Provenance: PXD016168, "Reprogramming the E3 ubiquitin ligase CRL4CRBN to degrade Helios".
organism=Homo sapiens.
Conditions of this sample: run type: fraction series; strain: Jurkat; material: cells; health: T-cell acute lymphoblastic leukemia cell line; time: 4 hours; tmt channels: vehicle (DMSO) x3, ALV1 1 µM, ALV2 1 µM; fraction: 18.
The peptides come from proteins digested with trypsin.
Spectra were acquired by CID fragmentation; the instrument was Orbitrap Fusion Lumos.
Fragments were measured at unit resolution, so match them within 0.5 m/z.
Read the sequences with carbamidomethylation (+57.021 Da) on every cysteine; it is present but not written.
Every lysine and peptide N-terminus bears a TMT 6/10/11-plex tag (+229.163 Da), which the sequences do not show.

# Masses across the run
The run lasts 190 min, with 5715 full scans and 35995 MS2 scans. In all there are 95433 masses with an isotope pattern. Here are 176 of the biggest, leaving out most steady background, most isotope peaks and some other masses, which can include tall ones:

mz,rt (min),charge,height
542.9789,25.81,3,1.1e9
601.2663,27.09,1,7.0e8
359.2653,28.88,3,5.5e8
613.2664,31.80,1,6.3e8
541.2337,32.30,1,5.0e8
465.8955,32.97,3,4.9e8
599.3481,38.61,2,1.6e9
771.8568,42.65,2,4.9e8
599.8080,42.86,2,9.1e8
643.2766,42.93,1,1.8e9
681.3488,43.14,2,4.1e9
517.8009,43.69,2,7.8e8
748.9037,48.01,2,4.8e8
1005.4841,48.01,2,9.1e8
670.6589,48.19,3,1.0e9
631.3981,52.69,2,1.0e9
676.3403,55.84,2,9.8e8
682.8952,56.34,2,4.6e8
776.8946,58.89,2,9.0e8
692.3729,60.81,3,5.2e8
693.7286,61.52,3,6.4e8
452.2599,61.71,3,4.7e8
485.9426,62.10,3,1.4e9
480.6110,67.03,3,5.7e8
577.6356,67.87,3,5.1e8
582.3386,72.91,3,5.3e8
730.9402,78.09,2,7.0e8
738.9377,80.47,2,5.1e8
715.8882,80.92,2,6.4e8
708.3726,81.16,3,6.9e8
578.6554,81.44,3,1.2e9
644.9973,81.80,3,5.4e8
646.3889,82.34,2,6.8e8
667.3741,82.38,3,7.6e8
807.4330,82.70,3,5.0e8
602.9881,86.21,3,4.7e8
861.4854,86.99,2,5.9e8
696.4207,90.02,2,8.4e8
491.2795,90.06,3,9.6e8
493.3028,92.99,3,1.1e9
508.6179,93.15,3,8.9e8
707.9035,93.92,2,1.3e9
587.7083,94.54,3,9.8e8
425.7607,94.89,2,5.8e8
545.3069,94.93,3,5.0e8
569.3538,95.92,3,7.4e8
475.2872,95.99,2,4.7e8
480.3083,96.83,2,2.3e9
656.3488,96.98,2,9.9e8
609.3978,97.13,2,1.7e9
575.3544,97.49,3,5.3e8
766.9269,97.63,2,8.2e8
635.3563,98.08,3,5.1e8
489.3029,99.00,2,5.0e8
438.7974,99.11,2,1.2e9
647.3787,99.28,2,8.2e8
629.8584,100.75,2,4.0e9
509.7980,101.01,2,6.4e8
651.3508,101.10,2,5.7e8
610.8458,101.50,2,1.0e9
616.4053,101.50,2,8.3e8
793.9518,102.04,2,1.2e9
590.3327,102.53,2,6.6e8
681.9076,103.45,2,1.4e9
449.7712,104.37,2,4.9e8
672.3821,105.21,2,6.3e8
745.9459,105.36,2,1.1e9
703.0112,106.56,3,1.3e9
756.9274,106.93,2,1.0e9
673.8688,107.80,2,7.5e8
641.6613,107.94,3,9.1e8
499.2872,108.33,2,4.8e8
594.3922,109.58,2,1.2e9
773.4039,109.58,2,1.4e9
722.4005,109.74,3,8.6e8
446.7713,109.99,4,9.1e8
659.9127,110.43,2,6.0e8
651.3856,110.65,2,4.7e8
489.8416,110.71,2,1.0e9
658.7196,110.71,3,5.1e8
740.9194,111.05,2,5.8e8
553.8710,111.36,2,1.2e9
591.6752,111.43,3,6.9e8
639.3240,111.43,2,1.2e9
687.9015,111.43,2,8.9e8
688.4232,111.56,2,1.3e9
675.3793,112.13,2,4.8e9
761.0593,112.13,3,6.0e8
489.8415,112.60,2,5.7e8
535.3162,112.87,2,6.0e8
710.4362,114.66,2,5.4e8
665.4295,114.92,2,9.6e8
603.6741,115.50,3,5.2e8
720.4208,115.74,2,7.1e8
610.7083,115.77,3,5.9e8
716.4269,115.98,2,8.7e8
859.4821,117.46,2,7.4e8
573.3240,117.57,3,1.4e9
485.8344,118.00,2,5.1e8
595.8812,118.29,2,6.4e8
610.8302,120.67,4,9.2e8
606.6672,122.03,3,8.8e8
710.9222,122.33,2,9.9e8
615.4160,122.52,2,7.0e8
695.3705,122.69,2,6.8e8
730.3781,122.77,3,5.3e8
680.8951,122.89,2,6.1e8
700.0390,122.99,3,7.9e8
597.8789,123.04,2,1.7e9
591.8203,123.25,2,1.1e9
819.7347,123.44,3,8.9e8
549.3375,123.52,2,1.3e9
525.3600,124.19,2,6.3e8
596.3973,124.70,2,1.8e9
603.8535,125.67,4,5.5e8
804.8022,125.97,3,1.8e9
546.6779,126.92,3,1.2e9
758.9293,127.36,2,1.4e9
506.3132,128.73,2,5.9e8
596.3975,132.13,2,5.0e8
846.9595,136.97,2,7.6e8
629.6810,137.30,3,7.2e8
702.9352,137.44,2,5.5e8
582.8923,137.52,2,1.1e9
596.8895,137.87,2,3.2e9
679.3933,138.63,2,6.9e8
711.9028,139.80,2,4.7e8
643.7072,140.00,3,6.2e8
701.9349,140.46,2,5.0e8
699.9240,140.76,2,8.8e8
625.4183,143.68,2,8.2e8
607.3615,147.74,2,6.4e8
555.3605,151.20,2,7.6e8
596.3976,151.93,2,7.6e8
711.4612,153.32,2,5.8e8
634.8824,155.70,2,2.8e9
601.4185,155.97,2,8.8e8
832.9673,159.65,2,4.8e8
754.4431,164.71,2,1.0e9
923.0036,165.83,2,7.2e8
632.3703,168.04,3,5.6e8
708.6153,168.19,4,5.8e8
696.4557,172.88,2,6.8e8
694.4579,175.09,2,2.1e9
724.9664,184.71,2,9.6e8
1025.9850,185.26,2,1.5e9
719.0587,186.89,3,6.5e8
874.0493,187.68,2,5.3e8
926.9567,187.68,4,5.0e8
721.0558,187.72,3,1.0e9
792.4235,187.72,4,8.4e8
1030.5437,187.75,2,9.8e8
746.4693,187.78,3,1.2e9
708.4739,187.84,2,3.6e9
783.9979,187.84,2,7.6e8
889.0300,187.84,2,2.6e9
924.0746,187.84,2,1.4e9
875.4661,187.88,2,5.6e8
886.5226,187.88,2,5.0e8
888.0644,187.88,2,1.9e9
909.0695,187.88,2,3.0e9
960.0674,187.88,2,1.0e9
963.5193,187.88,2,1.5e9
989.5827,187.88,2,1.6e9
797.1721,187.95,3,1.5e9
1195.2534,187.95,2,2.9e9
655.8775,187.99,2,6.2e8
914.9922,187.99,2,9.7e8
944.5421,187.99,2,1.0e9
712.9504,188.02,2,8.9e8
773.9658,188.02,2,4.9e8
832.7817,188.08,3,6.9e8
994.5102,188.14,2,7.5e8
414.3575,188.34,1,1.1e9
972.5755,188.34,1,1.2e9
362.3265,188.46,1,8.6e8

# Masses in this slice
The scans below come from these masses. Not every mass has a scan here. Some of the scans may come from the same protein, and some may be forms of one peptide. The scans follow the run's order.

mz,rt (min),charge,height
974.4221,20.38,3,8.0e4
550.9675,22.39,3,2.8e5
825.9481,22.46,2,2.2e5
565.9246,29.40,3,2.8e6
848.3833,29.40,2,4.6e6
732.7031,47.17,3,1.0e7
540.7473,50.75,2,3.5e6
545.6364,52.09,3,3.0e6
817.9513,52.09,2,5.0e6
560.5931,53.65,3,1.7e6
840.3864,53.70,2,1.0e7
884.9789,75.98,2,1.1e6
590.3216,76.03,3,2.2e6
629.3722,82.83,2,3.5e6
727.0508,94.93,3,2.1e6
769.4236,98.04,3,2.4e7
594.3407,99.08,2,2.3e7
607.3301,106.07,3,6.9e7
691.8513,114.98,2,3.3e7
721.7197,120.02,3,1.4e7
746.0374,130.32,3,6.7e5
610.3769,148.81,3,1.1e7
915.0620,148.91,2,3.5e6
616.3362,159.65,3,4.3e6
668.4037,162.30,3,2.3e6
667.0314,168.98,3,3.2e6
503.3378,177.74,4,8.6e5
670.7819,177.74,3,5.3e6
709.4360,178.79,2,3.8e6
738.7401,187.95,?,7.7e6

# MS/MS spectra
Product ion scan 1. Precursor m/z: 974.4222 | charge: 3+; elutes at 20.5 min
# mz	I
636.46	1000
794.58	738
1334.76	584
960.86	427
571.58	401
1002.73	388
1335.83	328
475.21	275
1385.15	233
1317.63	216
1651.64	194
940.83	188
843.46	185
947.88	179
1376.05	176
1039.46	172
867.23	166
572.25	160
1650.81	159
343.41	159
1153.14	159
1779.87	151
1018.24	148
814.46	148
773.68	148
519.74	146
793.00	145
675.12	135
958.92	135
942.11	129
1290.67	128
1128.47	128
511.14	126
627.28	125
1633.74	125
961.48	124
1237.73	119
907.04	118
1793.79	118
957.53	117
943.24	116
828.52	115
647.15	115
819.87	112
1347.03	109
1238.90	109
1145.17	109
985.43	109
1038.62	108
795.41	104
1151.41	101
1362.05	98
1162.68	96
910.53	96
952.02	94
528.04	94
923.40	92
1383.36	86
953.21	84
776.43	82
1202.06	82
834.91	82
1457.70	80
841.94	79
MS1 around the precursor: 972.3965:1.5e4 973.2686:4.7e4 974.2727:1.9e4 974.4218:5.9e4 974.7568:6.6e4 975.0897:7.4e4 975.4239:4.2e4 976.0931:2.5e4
Peak identities:
mz,ion
636.46,y10++
794.58,y13++ +NSD
960.86,y16++ +CGD
1018.24,y17++ +D
1153.14,y20++ +GVN
343.41,b1 +L
773.68,b5
1002.73,b7 +ND
1162.68,b8 +C
1334.76,b10 +GD
1650.81,b13 +NSD
1779.87,b14 +E
1038.62,y8-NH3
1633.74,b13-NH3
1335.83,b10 13C
1651.64,b13 13C
Candidates:
1) LCNGVNDCGDNSDESPQQNCRPR - 0.99
From: Low-density lipoprotein receptor-related protein 4 (LRP4, O75096)

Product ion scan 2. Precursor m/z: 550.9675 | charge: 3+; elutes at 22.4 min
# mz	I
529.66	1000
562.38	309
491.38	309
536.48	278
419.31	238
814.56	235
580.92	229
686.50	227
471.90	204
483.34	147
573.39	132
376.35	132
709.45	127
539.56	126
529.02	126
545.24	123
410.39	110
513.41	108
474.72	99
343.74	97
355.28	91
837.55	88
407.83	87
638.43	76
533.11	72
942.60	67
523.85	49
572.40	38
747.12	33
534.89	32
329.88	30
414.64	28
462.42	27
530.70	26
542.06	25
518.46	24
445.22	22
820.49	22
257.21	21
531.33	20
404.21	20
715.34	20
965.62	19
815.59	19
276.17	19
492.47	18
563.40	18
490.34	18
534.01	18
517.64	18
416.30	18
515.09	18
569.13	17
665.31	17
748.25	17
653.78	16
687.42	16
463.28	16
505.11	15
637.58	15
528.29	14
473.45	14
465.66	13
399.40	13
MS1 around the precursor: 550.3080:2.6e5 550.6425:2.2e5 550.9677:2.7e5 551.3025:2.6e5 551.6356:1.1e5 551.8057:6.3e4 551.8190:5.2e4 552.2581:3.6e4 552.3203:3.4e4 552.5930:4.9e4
Peak identities:
mz,ion
376.35,y1 +K
491.38,y2 +D
562.38,y3 +A
709.45,y4 +M[Oxidation]
355.28,y4++
837.55,y5 +Q
419.31,y5++
483.34,y6++ +Q
445.22,b2 +SQ
573.39,b3 +Q
686.50,b4 +I
343.74,b4++
814.56,b5 +Q
407.83,b5++
942.60,b6 +Q
471.90,b6++
580.92,b8++ +M[Oxidation]A
638.43,b9++ +D
820.49,y5-NH3
410.39,y5-H2O++
536.48,b7-H2O++
492.47,y2 13C
563.40,y3 13C
687.42,b4 13C
815.59,b5 13C
Candidates:
1) SQQIQQM[Oxidation]ADK - 0.99
From: Isoform 4 of Citron Rho-interacting kinase (CIT, O14578-4)

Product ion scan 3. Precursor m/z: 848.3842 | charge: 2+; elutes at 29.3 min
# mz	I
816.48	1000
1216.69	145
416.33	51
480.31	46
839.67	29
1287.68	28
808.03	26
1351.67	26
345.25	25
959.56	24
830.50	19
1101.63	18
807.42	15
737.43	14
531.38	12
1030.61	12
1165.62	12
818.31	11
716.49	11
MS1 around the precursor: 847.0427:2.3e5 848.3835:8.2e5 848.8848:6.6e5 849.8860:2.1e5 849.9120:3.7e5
Peak identities:
mz,ion
480.31,y4
737.43,y7 +AAD
1165.62,y11
1351.67,y12 +W
345.25,b1 +D
531.38,b2 +W
716.49,b4 +GQ
830.50,b5 +N
959.56,b6 +E
1030.61,b7 +A
1101.63,b8 +A
1216.69,b9 +D
1287.68,b10 +A
839.67,prec-H2O++
Candidates:
1) DWGQNEAADAM[Oxidation]SR - 0.99
From: DNA-directed RNA polymerase III subunit RPC1 (POLR3A, O14802)

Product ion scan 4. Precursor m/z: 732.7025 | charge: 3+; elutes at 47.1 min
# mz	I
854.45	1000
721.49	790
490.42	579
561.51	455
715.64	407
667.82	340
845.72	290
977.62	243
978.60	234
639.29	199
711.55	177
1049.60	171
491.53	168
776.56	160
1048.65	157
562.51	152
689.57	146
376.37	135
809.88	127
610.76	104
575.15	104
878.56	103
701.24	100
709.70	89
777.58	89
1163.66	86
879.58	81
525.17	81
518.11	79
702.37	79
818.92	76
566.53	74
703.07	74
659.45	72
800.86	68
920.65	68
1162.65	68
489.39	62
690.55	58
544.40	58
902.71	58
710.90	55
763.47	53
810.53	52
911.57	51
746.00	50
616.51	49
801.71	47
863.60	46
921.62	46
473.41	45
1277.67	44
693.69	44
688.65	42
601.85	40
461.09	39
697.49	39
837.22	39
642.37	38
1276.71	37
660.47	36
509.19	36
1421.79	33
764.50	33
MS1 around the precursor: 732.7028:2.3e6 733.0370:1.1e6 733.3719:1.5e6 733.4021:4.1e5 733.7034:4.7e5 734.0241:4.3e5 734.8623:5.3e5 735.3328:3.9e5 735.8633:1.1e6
Peak identities:
mz,ion
376.37,y1 +K
490.42,y2 +N
561.51,y3 +A
689.57,y4 +Q
776.56,y5 +S
863.60,y6 +S
920.65,y7 +G
518.11,y8++ +N
575.15,y9++ +N
610.76,y10++ +A
616.51,b3 +QEE
763.47,b4 +F
878.56,b5 +D
977.62,b6 +V
1048.65,b7 +A
525.17,b7++
1162.65,b8 +N
1276.71,b9 +N
639.29,b9++
473.41,y2-NH3
491.53,y2 13C
562.51,y3 13C
690.55,y4 13C
764.50,b4 13C
777.58,y5 13C
921.62,y7 13C
Candidates:
1) QEEFDVANNGSSQANK - 0.99
From: Tripeptidyl-peptidase 2 (TPP2, P29144)

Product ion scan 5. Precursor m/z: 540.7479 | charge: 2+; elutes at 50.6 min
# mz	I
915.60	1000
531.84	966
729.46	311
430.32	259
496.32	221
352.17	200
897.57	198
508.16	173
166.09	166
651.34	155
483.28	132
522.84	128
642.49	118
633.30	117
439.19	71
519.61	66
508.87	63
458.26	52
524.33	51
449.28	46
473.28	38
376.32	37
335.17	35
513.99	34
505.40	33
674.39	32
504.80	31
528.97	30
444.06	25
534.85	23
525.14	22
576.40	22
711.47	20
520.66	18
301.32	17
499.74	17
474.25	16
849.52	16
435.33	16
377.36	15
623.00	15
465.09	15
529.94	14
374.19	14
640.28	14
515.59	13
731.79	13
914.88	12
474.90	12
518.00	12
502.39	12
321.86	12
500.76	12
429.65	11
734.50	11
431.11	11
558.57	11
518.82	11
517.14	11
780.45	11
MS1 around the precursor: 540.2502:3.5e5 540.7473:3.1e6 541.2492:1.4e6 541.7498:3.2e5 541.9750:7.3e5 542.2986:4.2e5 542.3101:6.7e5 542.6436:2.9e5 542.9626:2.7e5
Peak identities:
mz,ion
166.09,y1 +M[Oxidation]
352.17,y2 +W
439.19,y3 +S
651.34,y5 +PD
430.32,b2 +AE
642.49,b4 +PD
729.46,b5 +S
915.60,b6 +W
335.17,y2-NH3
633.30,y5-H2O
897.57,b6-H2O
531.84,prec-H2O++
Candidates:
1) AEPDSWM[Oxidation] - 0.99
From: GAS2-like protein 1 (GAS2L1, Q99501)

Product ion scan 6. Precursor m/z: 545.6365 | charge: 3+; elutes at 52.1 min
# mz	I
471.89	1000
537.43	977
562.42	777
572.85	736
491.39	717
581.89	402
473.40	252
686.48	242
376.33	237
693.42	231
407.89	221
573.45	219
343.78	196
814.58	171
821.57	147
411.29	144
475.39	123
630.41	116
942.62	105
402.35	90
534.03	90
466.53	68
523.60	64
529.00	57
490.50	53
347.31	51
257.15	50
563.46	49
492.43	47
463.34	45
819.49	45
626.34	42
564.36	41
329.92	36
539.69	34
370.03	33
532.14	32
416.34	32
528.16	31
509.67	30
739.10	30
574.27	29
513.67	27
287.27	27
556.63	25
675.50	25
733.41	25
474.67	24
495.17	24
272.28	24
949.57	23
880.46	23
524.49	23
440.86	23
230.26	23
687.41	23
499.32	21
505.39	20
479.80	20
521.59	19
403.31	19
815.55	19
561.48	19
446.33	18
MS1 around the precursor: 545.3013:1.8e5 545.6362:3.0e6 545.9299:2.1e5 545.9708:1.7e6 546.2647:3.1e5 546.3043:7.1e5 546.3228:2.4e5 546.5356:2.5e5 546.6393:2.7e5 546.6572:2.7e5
Compared with scan 2, the neutral mass is about 15.99 Da lighter. The peaks in common include scan 2's b4++, b5, b5++, b6, b6++, y1, y2 and y3. Moved by the same mass, divided by the ion's charge: that scan's b8++ to 572.85, b9++ to 630.41, y4 to 693.42, y4++ to 347.31, y5 to 821.57.
Peak identities:
mz,ion
376.33,y1 +K
491.39,y2 +D
562.42,y3 +A
693.42,y4 +M
347.31,y4++
821.57,y5 +Q
411.29,y5++
949.57,y6 +Q
475.39,y6++
573.45,b3 +SQQ
686.48,b4 +I
343.78,b4++
814.58,b5 +Q
407.89,b5++
942.62,b6 +Q
471.89,b6++
537.43,b7++ +M
572.85,b8++ +A
630.41,b9++ +D
473.40,y2-H2O
675.50,y4-H2O
402.35,y5-H2O++
492.43,y2 13C
563.46,y3 13C
574.27,b3 13C
687.41,b4 13C
815.55,b5 13C
Candidates:
1) SQQIQQMADK - 0.99
From: Isoform 4 of Citron Rho-interacting kinase (CIT, O14578-4)

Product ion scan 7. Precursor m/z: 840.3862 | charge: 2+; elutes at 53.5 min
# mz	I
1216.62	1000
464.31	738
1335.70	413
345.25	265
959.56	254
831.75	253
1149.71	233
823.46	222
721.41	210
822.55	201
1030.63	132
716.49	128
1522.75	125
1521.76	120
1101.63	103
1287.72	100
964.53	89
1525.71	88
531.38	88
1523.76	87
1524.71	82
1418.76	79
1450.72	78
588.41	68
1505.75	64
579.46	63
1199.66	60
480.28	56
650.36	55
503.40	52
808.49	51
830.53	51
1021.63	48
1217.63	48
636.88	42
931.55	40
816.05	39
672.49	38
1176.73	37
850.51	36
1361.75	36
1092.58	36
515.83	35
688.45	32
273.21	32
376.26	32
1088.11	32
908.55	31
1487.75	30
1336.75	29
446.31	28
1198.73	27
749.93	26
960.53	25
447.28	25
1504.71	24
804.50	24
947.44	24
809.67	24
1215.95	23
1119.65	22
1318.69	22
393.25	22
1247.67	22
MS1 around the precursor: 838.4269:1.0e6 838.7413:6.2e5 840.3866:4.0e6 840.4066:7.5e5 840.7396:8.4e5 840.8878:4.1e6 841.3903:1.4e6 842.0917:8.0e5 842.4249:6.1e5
Relative to scan 3, the neutral mass is about 16.00 Da lighter. Recurring here: scan 3's b2, b4, b5, b6, b7, b8, b9 and b10. Moved by the same mass: scan 3's y4 to 464.31, y7 to 721.41, y11 to 1149.71, y12 to 1335.70.
Peak identities:
mz,ion
393.25,y3 +MSR
464.31,y4 +A
579.46,y5 +D
650.36,y6 +A
721.41,y7 +A
850.51,y8 +E
964.53,y9 +N
1092.58,y10 +Q
1149.71,y11 +G
1335.70,y12 +W
345.25,b1 +D
531.38,b2 +W
588.41,b3 +G
716.49,b4 +Q
830.53,b5 +N
959.56,b6 +E
1030.63,b7 +A
1101.63,b8 +A
1216.62,b9 +D
1287.72,b10 +A
1418.76,b11 +M
1505.75,b12 +S
376.26,y3-NH3
446.31,y4-H2O
947.44,y9-NH3
1318.69,y12-NH3
1198.73,b9-H2O
1199.66,b9-NH3
1487.75,b12-H2O
503.40,a2
688.45,a4
931.55,a6
831.75,prec-H2O++
960.53,b6 13C
1217.63,b9 13C
1336.75,y12 13C
Candidates:
1) DWGQNEAADAMSR - 0.99
From: DNA-directed RNA polymerase III subunit RPC1 (POLR3A, O14802)

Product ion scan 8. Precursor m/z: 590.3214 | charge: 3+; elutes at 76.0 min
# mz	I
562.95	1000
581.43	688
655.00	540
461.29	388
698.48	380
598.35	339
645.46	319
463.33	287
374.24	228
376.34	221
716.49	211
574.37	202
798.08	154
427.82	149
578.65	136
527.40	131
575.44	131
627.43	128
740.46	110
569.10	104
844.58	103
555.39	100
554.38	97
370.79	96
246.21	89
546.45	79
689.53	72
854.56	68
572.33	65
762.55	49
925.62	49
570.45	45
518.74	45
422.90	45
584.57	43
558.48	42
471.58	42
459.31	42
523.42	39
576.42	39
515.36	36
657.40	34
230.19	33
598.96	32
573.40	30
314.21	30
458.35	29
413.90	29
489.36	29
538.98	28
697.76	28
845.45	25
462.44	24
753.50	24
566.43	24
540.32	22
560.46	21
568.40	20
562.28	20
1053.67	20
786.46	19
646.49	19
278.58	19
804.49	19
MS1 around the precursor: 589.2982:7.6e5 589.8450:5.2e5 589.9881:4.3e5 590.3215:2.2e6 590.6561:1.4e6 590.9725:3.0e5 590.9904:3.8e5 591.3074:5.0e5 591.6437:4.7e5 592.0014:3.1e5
Peak identities:
mz,ion
246.21,y2 +AR
374.24,y3 +Q
461.29,y4 +S
574.37,y5 +L
645.46,y6 +A
716.49,y7 +A
844.58,y8 +Q
422.90,y8++
458.35,y9++ +A
515.36,y10++ +N
459.31,b2 +DN
740.46,b5 +PAL
370.79,b5++
854.56,b6 +N
427.82,b6++
925.62,b7 +A
463.33,b7++
1053.67,b8 +Q
527.40,b8++
562.95,b9++ +A
598.35,b10++ +A
655.00,b11++ +L
698.48,b12++ +S
762.55,b13++ +Q
798.08,b14++ +A
753.50,b13-H2O++
627.43,b4 or y6-H2O
462.44,y4 13C
646.49,y6 13C
845.45,y8 13C
Candidates:
1) DNPALNAQAALSQAR - 0.99
From: Protein ZNRD2 (ZNRD2, O60232)

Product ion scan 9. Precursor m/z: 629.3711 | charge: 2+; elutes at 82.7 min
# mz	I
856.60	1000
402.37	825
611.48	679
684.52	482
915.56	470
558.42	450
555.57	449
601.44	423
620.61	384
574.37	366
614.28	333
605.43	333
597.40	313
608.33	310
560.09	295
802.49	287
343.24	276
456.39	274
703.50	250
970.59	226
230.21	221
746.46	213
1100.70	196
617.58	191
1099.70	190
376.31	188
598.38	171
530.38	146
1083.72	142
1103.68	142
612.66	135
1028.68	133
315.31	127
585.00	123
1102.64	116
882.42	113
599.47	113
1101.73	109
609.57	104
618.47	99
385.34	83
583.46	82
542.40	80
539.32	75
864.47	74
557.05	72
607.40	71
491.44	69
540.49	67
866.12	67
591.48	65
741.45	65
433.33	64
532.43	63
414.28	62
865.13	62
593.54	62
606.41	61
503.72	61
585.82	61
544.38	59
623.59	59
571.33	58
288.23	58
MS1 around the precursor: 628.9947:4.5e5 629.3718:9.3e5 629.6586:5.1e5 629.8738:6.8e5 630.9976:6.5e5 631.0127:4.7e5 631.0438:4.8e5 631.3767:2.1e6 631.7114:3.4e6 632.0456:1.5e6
Peak identities:
mz,ion
288.23,y2 +LR
402.37,y3 +N
574.37,y5 +GD
703.50,y6 +E
802.49,y7 +V
915.56,y8 +L
343.24,b1 +L
456.39,b2 +L
555.57,b3 +V
684.52,b4 +E
741.45,b5 +G
856.60,b6 +D
970.59,b7 +N
1083.72,b8 +L
385.34,y3-NH3
315.31,a1
620.61,prec-H2O++
Candidates:
1) LLVEGDNLR - 0.99
From: DNA-directed RNA polymerase III subunit RPC1 (POLR3A, O14802)

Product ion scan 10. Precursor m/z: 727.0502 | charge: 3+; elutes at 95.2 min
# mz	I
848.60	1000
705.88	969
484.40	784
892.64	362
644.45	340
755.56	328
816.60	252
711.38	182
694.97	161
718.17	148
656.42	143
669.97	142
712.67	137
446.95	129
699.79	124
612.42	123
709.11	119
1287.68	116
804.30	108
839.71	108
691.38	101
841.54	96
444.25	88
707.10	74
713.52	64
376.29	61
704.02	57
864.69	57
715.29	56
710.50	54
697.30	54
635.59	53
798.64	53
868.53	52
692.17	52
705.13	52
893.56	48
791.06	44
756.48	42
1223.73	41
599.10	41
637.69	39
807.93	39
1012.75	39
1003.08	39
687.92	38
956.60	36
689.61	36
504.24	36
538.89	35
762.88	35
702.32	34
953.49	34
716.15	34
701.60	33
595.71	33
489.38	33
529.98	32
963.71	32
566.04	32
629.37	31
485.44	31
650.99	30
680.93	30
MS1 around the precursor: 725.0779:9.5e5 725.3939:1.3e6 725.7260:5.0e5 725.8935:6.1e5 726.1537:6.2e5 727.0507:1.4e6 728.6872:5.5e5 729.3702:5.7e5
Peak identities:
mz,ion
484.40,y4
841.54,y7 +QND
956.60,y8 +D
1287.68,y11 +PSM[Oxidation]
644.45,y11++
712.67,y12++ +H
868.53,y15++ +LVV
444.25,b2 +VD
656.42,b4 +LV
755.56,b5 +V
892.64,b6 +H
446.95,b6++
538.89,b8++ +PS
1223.73,b9 +M[Oxidation]
612.42,b9++
669.97,b10++ +D
791.06,b12++ +QN
848.60,b13++ +D
953.49,b15++ +PL
1003.08,b16++ +V
839.71,b13-H2O++
485.44,y4 13C
756.48,b5 13C
893.56,b6 13C
Candidates:
1) VDLVVHPSM[Oxidation]DQNDPLVR - 0.99
From: General transcription factor 3C polypeptide 1 (GTF3C1, Q12789)

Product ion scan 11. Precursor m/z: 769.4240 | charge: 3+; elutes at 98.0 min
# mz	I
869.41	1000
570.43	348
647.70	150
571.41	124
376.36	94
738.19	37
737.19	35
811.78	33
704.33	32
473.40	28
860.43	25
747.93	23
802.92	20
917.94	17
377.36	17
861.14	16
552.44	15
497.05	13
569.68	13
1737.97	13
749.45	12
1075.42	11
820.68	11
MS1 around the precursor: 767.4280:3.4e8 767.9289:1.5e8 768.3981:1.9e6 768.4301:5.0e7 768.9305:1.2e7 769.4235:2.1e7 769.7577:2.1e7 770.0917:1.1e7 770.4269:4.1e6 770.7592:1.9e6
Peak identities:
mz,ion
376.36,y1 +K
647.70,b9++
704.33,b10++ +I
570.43,y3 or b3
869.41,y13++ or b13++
377.36,y1 13C
Candidates:
1) SRPPVPEWDISQDPPK - 0.99
From: Nucleolar protein 6 (NOL6, Q9H6R4)

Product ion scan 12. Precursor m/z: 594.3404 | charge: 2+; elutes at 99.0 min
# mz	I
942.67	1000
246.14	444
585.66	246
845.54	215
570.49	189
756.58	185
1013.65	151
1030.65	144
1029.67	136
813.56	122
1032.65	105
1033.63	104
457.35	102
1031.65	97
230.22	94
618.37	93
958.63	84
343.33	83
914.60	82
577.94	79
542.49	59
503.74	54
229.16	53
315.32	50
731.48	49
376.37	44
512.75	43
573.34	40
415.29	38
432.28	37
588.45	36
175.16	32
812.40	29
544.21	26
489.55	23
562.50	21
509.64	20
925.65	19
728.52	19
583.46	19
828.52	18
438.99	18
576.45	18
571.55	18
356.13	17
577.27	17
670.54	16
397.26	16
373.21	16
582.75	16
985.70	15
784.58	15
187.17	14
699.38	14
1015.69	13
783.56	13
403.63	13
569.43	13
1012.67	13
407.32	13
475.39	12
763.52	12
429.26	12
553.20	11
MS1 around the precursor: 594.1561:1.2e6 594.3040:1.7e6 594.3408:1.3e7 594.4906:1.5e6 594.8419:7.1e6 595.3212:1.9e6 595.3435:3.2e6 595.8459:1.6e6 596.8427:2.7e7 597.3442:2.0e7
Peak identities:
mz,ion
175.16,y1 +R
246.14,y2 +A
432.28,y4 +GE
618.37,y5 +W
731.48,y6 +I
845.54,y7 +N
343.33,b1 +L
457.35,b2 +N
570.49,b3 +I
756.58,b4 +W
813.56,b5 +G
942.67,b6 +E
1013.65,b7 +A
229.16,y2-NH3
415.29,y4-NH3
315.32,a1
542.49,a3
914.60,a6
585.66,prec-H2O++
571.55,b3 13C
Candidates:
1) LNIWGEAR - 0.99
From: General transcription factor 3C polypeptide 1 (GTF3C1, Q12789)

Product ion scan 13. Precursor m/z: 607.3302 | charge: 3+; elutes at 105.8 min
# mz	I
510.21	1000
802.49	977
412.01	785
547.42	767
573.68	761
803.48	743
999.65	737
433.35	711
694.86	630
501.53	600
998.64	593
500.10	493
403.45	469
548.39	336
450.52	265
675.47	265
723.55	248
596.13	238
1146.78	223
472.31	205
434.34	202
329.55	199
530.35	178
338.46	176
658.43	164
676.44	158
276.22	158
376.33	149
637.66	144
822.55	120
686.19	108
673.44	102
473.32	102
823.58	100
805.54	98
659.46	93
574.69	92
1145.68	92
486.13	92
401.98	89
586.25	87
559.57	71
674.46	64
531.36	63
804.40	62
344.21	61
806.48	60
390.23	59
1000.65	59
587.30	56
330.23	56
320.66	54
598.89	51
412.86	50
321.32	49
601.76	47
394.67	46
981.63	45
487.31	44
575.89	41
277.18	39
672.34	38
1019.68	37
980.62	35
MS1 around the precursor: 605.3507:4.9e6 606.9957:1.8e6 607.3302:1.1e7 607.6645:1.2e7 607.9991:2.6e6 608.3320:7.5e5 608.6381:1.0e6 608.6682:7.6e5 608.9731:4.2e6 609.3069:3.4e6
Peak identities:
mz,ion
376.33,y1 +K
433.35,y2 +G
547.42,y3 +N
675.47,y4 +Q
338.46,y4++
822.55,y5 +F
412.01,y5++
510.21,y7++ +PV
673.44,b3 +EQW
802.49,b4 +E
401.98,b4++
450.52,b5++ +P
998.64,b6 +V
500.10,b6++
1145.68,b7 +F
573.68,b7++
637.66,b8++ +Q
530.35,y3-NH3
805.54,y5-NH3
980.62,b6-H2O
981.63,b6-NH3
658.43,y4-NH3 or y9-H2O++
434.34,y2 13C
531.36,y3-NH3 13C
548.39,y3 13C
806.48,y5-NH3 13C
Candidates:
1) EQWEPVFQNGK - 0.99
From: Protein FRG1 (FRG1, Q14331)

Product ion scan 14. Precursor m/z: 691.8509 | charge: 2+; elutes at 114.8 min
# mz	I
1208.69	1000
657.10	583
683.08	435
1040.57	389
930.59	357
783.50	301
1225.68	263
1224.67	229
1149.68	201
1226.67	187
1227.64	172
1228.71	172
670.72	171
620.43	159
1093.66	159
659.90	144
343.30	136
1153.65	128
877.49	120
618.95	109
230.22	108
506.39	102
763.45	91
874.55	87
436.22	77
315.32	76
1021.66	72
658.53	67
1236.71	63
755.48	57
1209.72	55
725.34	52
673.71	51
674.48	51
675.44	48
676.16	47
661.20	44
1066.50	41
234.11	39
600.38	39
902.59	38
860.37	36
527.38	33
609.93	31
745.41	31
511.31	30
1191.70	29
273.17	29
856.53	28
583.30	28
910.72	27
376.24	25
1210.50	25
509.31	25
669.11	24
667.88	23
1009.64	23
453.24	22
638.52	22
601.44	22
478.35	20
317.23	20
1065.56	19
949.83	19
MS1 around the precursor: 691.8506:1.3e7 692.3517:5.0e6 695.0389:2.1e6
Peak identities:
mz,ion
453.24,y3 +YDR
600.38,y4 +F
763.45,y5 +Y
877.49,y6 +N
1040.57,y7 +Y
343.30,b1 +L
506.39,b2 +Y
620.43,b3 +N
783.50,b4 +Y
930.59,b5 +F
1093.66,b6 +Y
1208.69,b7 +D
273.17,y2-NH3
436.22,y3-NH3
583.30,y4-NH3
745.41,y5-H2O
860.37,y6-NH3
1191.70,b7-NH3
315.32,a1
478.35,a2
755.48,a4
902.59,a5
683.08,prec-H2O++
1209.72,b7 13C
Candidates:
1) LYNYFYDR - 0.99
From: Aurora kinase B (AURKB, Q96GD4)

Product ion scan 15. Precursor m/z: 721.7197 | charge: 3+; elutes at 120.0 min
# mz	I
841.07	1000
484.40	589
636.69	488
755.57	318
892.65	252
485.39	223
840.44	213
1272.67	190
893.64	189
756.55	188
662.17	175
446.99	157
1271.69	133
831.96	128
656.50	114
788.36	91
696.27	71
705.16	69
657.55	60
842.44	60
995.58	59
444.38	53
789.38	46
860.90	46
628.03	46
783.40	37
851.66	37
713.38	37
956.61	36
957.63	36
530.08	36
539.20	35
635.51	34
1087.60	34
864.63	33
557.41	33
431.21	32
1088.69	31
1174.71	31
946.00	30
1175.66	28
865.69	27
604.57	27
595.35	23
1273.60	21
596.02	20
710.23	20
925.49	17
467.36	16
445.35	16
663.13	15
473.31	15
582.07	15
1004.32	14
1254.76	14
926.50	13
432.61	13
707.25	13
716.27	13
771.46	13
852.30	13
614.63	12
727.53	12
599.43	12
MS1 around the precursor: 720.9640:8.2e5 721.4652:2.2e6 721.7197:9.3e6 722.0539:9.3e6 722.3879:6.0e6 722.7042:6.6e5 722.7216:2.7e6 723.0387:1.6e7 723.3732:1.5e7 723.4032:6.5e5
Against scan 10, this peptide measures about 15.99 Da lighter. Recurring here: scan 10's b2, b4, b5, b6, b6++, y4 and y8. Shifted by that mass, divided by the ion's charge: scan 10's b9++ to 604.57, b10++ to 662.17, b13++ to 840.44, y11 to 1271.69, y11++ to 636.69.
Peak identities:
mz,ion
484.40,y4
713.38,y6 +ND
956.61,y8 +DQ
1087.60,y9 +M
1174.71,y10 +S
1271.69,y11 +P
636.69,y11++
444.38,b2 +VD
557.41,b3 +L
656.50,b4 +V
755.57,b5 +V
892.65,b6 +H
446.99,b6++
604.57,b9++ +PSM
662.17,b10++ +D
840.44,b13++ +QND
851.66,y15-H2O++
864.63,a6
445.35,b2 13C
485.39,y4 13C
657.55,b4 13C
756.55,b5 13C
1175.66,y10 13C
Candidates:
1) VDLVVHPSMDQNDPLVR - 0.99
From: General transcription factor 3C polypeptide 1 (GTF3C1, Q12789)

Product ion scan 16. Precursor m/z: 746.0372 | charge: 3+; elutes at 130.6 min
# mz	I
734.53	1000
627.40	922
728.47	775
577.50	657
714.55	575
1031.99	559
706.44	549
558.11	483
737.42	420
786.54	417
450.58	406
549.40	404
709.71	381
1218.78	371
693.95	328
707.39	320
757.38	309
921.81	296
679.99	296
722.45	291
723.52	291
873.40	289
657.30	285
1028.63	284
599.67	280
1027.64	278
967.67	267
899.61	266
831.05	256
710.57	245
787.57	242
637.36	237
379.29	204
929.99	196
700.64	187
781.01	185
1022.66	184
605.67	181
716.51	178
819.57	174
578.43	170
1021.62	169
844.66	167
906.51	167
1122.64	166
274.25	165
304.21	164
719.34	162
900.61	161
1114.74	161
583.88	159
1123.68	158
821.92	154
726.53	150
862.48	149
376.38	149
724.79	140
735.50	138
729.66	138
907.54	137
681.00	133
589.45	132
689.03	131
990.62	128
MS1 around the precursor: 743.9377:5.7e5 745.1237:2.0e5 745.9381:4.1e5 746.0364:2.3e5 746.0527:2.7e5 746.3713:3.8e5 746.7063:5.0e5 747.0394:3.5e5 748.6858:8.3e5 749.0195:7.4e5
Peak identities:
mz,ion
304.21,y2 +ER
577.50,y4 +CL
706.44,y5 +E
819.57,y6 +L
906.51,y7 +S
1021.62,y8 +D
1122.64,y9 +T
605.67,y10++ +S
786.54,b5
899.61,b6 +L
1027.64,b7 +Q
1114.74,b8 +S
558.11,b8++
709.71,b11++ +TDS
1031.99,b16++
700.64,b11-H2O++
1022.66,b16-H2O++
578.43,y4 13C
707.39,y5 13C
787.57,b5 13C
900.61,b6 13C
Candidates:
1) ANLEELQSTDSLECLER - 0.99
From: Integrator complex subunit 14 (INTS14, Q96SY0)

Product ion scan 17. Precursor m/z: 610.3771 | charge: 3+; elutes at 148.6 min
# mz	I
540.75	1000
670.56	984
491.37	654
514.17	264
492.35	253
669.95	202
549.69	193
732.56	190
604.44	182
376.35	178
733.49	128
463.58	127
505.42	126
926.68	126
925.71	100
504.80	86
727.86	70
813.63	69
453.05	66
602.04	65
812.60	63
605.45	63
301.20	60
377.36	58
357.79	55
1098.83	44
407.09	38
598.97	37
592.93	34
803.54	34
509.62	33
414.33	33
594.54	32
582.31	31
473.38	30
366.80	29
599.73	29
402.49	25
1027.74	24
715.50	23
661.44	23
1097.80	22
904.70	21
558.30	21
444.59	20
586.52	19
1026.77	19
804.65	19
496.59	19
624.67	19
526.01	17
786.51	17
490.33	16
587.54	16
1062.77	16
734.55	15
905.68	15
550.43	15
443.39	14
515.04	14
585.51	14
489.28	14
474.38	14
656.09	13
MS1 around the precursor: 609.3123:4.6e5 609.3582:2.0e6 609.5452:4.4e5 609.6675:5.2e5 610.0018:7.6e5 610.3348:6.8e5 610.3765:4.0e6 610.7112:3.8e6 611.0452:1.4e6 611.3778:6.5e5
Peak identities:
mz,ion
376.35,y1 +K
491.37,y2 +D
604.44,y3 +L
732.56,y4 +Q
366.80,y4++
803.54,y5 +A
402.49,y5++
904.70,y6 +T
453.05,y6++
301.20,b1 +A
414.33,b2 +I
812.60,b6
925.71,b7 +I
463.58,b7++
514.17,b8++ +T
1097.80,b9 +A
549.69,b9++
669.95,b11++ +QL
715.50,y4-NH3
504.80,b8-H2O++
540.75,b9-H2O++
377.36,y1 13C
492.35,y2 13C
804.65,y5 13C
905.68,y6 13C
Candidates:
1) AISTPIITAQLDK - 0.99
From: DNA-directed RNA polymerase III subunit RPC1 (POLR3A, O14802)

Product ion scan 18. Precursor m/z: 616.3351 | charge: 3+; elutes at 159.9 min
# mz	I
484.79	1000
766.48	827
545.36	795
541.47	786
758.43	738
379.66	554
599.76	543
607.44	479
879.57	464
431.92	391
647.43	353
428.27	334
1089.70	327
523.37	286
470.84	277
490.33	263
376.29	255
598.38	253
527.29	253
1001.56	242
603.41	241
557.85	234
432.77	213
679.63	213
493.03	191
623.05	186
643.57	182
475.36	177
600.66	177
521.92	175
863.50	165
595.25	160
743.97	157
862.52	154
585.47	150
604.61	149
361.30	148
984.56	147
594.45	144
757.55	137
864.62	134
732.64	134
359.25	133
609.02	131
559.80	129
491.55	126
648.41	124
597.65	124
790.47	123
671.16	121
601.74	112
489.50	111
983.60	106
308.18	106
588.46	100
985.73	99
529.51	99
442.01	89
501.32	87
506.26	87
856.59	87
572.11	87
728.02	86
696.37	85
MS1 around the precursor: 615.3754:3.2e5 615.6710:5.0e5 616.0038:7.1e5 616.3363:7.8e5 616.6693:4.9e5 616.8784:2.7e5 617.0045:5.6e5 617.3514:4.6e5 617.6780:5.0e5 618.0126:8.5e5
Peak identities:
mz,ion
361.30,y3 +SVR
490.33,y4 +E
603.41,y5 +I
766.48,y6 +Y
879.57,y7 +I
1089.70,y9 +PL
545.36,y9++
359.25,b1 +E
506.26,b2 +F
758.43,b4 +HD
379.66,b4++
428.27,b5++ +P
484.79,b6++ +L
541.47,b7++ +I
623.05,b8++ +Y
679.63,b9++ +I
743.97,b10++ +E
Candidates:
1) EFHDPLIYIESVR - 0.99
From: Protein Jumonji (JARID2, Q92833)

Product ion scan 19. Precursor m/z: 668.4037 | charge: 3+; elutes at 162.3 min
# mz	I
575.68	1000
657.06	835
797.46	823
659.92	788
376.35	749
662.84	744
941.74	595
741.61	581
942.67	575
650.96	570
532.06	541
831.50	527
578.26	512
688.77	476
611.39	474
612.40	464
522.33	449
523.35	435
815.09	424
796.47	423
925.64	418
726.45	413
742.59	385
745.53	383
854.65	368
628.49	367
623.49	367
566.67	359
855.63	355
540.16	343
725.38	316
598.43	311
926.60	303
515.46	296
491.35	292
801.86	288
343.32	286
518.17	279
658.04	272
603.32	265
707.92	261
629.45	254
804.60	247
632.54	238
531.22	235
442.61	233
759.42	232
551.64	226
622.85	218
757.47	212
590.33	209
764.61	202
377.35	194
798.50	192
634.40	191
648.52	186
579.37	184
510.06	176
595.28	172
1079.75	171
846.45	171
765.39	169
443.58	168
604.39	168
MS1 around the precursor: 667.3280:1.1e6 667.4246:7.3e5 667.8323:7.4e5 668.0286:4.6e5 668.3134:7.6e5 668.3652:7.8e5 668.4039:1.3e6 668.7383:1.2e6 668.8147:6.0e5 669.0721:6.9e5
Peak identities:
mz,ion
515.46,y4
628.49,y5 +L
741.61,y6 +L
854.65,y7 +I
941.74,y8 +S
540.16,y9++ +H
522.33,y14+++
343.32,b1 +L
598.43,b4 +PTG
797.46,b6 +AQ
925.64,b7 +Q
532.06,b8++ +H
575.68,b9++ +S
688.77,b11++ +IL
801.86,b13++ +LL
662.84,prec-H2O+++
798.50,b6 13C
926.60,b7 13C
Candidates:
1) LPTGAQQHSILLLLNR - 0.99
From: General transcription factor 3C polypeptide 1 (GTF3C1, Q12789)

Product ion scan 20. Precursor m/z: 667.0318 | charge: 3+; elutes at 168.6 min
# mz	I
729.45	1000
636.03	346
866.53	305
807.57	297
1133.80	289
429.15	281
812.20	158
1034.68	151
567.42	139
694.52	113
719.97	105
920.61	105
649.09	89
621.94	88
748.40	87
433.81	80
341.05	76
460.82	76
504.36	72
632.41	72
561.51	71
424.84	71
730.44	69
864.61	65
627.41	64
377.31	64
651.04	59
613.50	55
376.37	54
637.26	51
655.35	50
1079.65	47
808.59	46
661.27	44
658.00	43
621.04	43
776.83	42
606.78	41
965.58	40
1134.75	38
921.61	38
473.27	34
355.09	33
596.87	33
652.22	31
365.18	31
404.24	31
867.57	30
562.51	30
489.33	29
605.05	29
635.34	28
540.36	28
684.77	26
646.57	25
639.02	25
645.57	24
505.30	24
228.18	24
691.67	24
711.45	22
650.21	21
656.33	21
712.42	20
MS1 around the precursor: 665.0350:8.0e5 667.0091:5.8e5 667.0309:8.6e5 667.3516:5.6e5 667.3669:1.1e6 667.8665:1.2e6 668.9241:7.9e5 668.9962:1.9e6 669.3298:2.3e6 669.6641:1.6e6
Peak identities:
mz,ion
632.41,y5
729.45,y6 +P
866.53,y7 +H
433.81,y7++
965.58,y8 +V
1079.65,y9 +N
540.36,y9++
596.87,y10++ +L
812.20,y14++
377.31,b1 +F
694.52,b4 +PYG
807.57,b5 +I
920.61,b6 +L
1034.68,b7 +N
1133.80,b8 +V
567.42,b8++
636.03,b9++ +H
864.61,b13++
711.45,y6-H2O
730.44,y6 13C
808.59,b5 13C
867.57,y7 13C
921.61,b6 13C
1134.75,b8 13C
Candidates:
1) FPYGILNVHPSCLPR - 0.99
From: Methionyl-tRNA formyltransferase, mitochondrial (MTFMT, Q96DP5)

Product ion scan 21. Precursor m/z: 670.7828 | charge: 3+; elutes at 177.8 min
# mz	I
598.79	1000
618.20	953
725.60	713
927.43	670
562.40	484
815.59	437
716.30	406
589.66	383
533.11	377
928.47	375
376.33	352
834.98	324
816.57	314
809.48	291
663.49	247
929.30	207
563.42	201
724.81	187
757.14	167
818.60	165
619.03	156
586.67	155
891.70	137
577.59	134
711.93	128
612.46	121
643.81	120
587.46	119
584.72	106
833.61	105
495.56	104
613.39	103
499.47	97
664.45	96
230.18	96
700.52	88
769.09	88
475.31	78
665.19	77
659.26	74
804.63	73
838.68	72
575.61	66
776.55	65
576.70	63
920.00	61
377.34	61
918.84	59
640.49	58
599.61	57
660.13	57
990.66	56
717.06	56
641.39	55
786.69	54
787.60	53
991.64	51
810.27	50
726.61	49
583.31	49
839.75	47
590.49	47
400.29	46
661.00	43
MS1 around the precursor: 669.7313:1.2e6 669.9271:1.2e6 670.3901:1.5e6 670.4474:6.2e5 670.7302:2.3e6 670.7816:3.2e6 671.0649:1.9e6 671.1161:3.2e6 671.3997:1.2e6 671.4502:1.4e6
Peak identities:
mz,ion
376.33,y1 +K
475.31,y2 +V
589.66,y3 +N
815.59,y5 +PE
643.81,y7++ +LK
834.98,y11++
400.29,b2 +LG
499.47,b3 +V
612.46,b4 +L
725.60,b5 +L
838.68,b6 +L
598.79,b7++ +K
711.93,b9++ +PE
377.34,y1 13C
590.49,y3 13C
726.61,b5 13C
839.75,b6 13C
Candidates:
1) LGVLLLKPENVK - 0.99
From: RecQ-mediated genome instability protein 1 (RMI1, Q9H9A7)

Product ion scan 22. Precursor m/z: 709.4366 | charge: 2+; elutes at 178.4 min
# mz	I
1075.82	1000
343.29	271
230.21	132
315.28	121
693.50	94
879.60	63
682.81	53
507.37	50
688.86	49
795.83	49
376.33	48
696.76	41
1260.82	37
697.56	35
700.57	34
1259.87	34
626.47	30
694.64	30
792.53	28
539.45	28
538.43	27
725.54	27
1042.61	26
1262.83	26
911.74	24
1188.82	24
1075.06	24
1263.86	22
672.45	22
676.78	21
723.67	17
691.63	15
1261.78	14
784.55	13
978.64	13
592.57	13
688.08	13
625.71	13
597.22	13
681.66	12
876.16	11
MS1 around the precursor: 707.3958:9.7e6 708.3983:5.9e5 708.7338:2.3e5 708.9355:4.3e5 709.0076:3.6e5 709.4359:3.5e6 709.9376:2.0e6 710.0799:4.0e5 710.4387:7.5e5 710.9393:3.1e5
Peak identities:
mz,ion
376.33,y1 +K
507.37,y2 +M
693.50,y3 +W
792.53,y4 +V
879.60,y5 +S
978.64,y6 +V
1075.82,y7 +P
538.43,y7++
343.29,b1 +I
539.45,b3 +PV
626.47,b4 +S
725.54,b5 +V
911.74,b6 +W
1042.61,b7 +M
315.28,a1
700.57,prec-H2O++
694.64,y3 13C
Candidates:
1) IPVSVWMK - 0.99
From: PAS domain-containing serine/threonine-protein kinase (PASK, Q96RG2)

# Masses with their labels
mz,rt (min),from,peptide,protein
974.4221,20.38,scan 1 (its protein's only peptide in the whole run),LCNGVNDCGDNSDESPQQNCRPR,LRP4 (rests on one peptide)
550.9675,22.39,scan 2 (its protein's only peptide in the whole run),SQQIQQM[Oxidation]ADK,CIT (rests on one peptide)
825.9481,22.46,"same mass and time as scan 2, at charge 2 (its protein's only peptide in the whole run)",SQQIQQM[Oxidation]ADK,CIT (rests on one peptide)
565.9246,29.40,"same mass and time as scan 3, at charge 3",DWGQNEAADAM[Oxidation]SR,POLR3A
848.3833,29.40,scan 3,DWGQNEAADAM[Oxidation]SR,POLR3A
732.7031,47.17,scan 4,QEEFDVANNGSSQANK,TPP2
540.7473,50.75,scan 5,AEPDSWM[Oxidation],GAS2L1
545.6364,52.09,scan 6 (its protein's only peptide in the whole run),SQQIQQMADK,CIT (rests on one peptide)
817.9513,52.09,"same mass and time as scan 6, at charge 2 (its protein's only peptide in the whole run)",SQQIQQMADK,CIT (rests on one peptide)
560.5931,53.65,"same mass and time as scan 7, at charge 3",DWGQNEAADAMSR,POLR3A
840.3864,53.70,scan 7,DWGQNEAADAMSR,POLR3A
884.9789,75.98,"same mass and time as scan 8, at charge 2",DNPALNAQAALSQAR,ZNRD2
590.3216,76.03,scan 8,DNPALNAQAALSQAR,ZNRD2
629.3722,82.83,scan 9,LLVEGDNLR,POLR3A
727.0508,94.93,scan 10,VDLVVHPSM[Oxidation]DQNDPLVR,GTF3C1
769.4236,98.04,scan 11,SRPPVPEWDISQDPPK,NOL6
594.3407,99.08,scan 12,LNIWGEAR,GTF3C1
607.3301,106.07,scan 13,EQWEPVFQNGK,FRG1
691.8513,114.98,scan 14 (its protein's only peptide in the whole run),LYNYFYDR,AURKB (rests on one peptide)
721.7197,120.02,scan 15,VDLVVHPSMDQNDPLVR,GTF3C1
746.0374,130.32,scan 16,ANLEELQSTDSLECLER,INTS14
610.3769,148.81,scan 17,AISTPIITAQLDK,POLR3A
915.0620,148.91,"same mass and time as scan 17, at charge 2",AISTPIITAQLDK,POLR3A
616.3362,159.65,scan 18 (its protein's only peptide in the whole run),EFHDPLIYIESVR,JARID2 (rests on one peptide)
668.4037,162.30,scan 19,LPTGAQQHSILLLLNR,GTF3C1
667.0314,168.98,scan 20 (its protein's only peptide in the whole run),FPYGILNVHPSCLPR,MTFMT (rests on one peptide)
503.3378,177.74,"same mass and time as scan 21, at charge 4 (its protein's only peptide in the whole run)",LGVLLLKPENVK,RMI1 (rests on one peptide)
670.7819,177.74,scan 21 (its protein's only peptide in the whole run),LGVLLLKPENVK,RMI1 (rests on one peptide)
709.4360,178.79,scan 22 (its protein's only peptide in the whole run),IPVSVWMK,PASK (rests on one peptide)
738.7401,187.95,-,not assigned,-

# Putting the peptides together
- Scans 3, 7, 9 and 17: 3 peptides of DNA-directed RNA polymerase III subunit RPC1 (POLR3A, O14802). These scans cover residues 670-682, 1079-1091 and 1225-1233 of its 1390 residues.
- Scans 10, 12, 15 and 19: 3 peptides of General transcription factor 3C polypeptide 1 (GTF3C1, Q12789). These scans cover residues 231-246, 688-704 and 1175-1182 of its 2109 residues.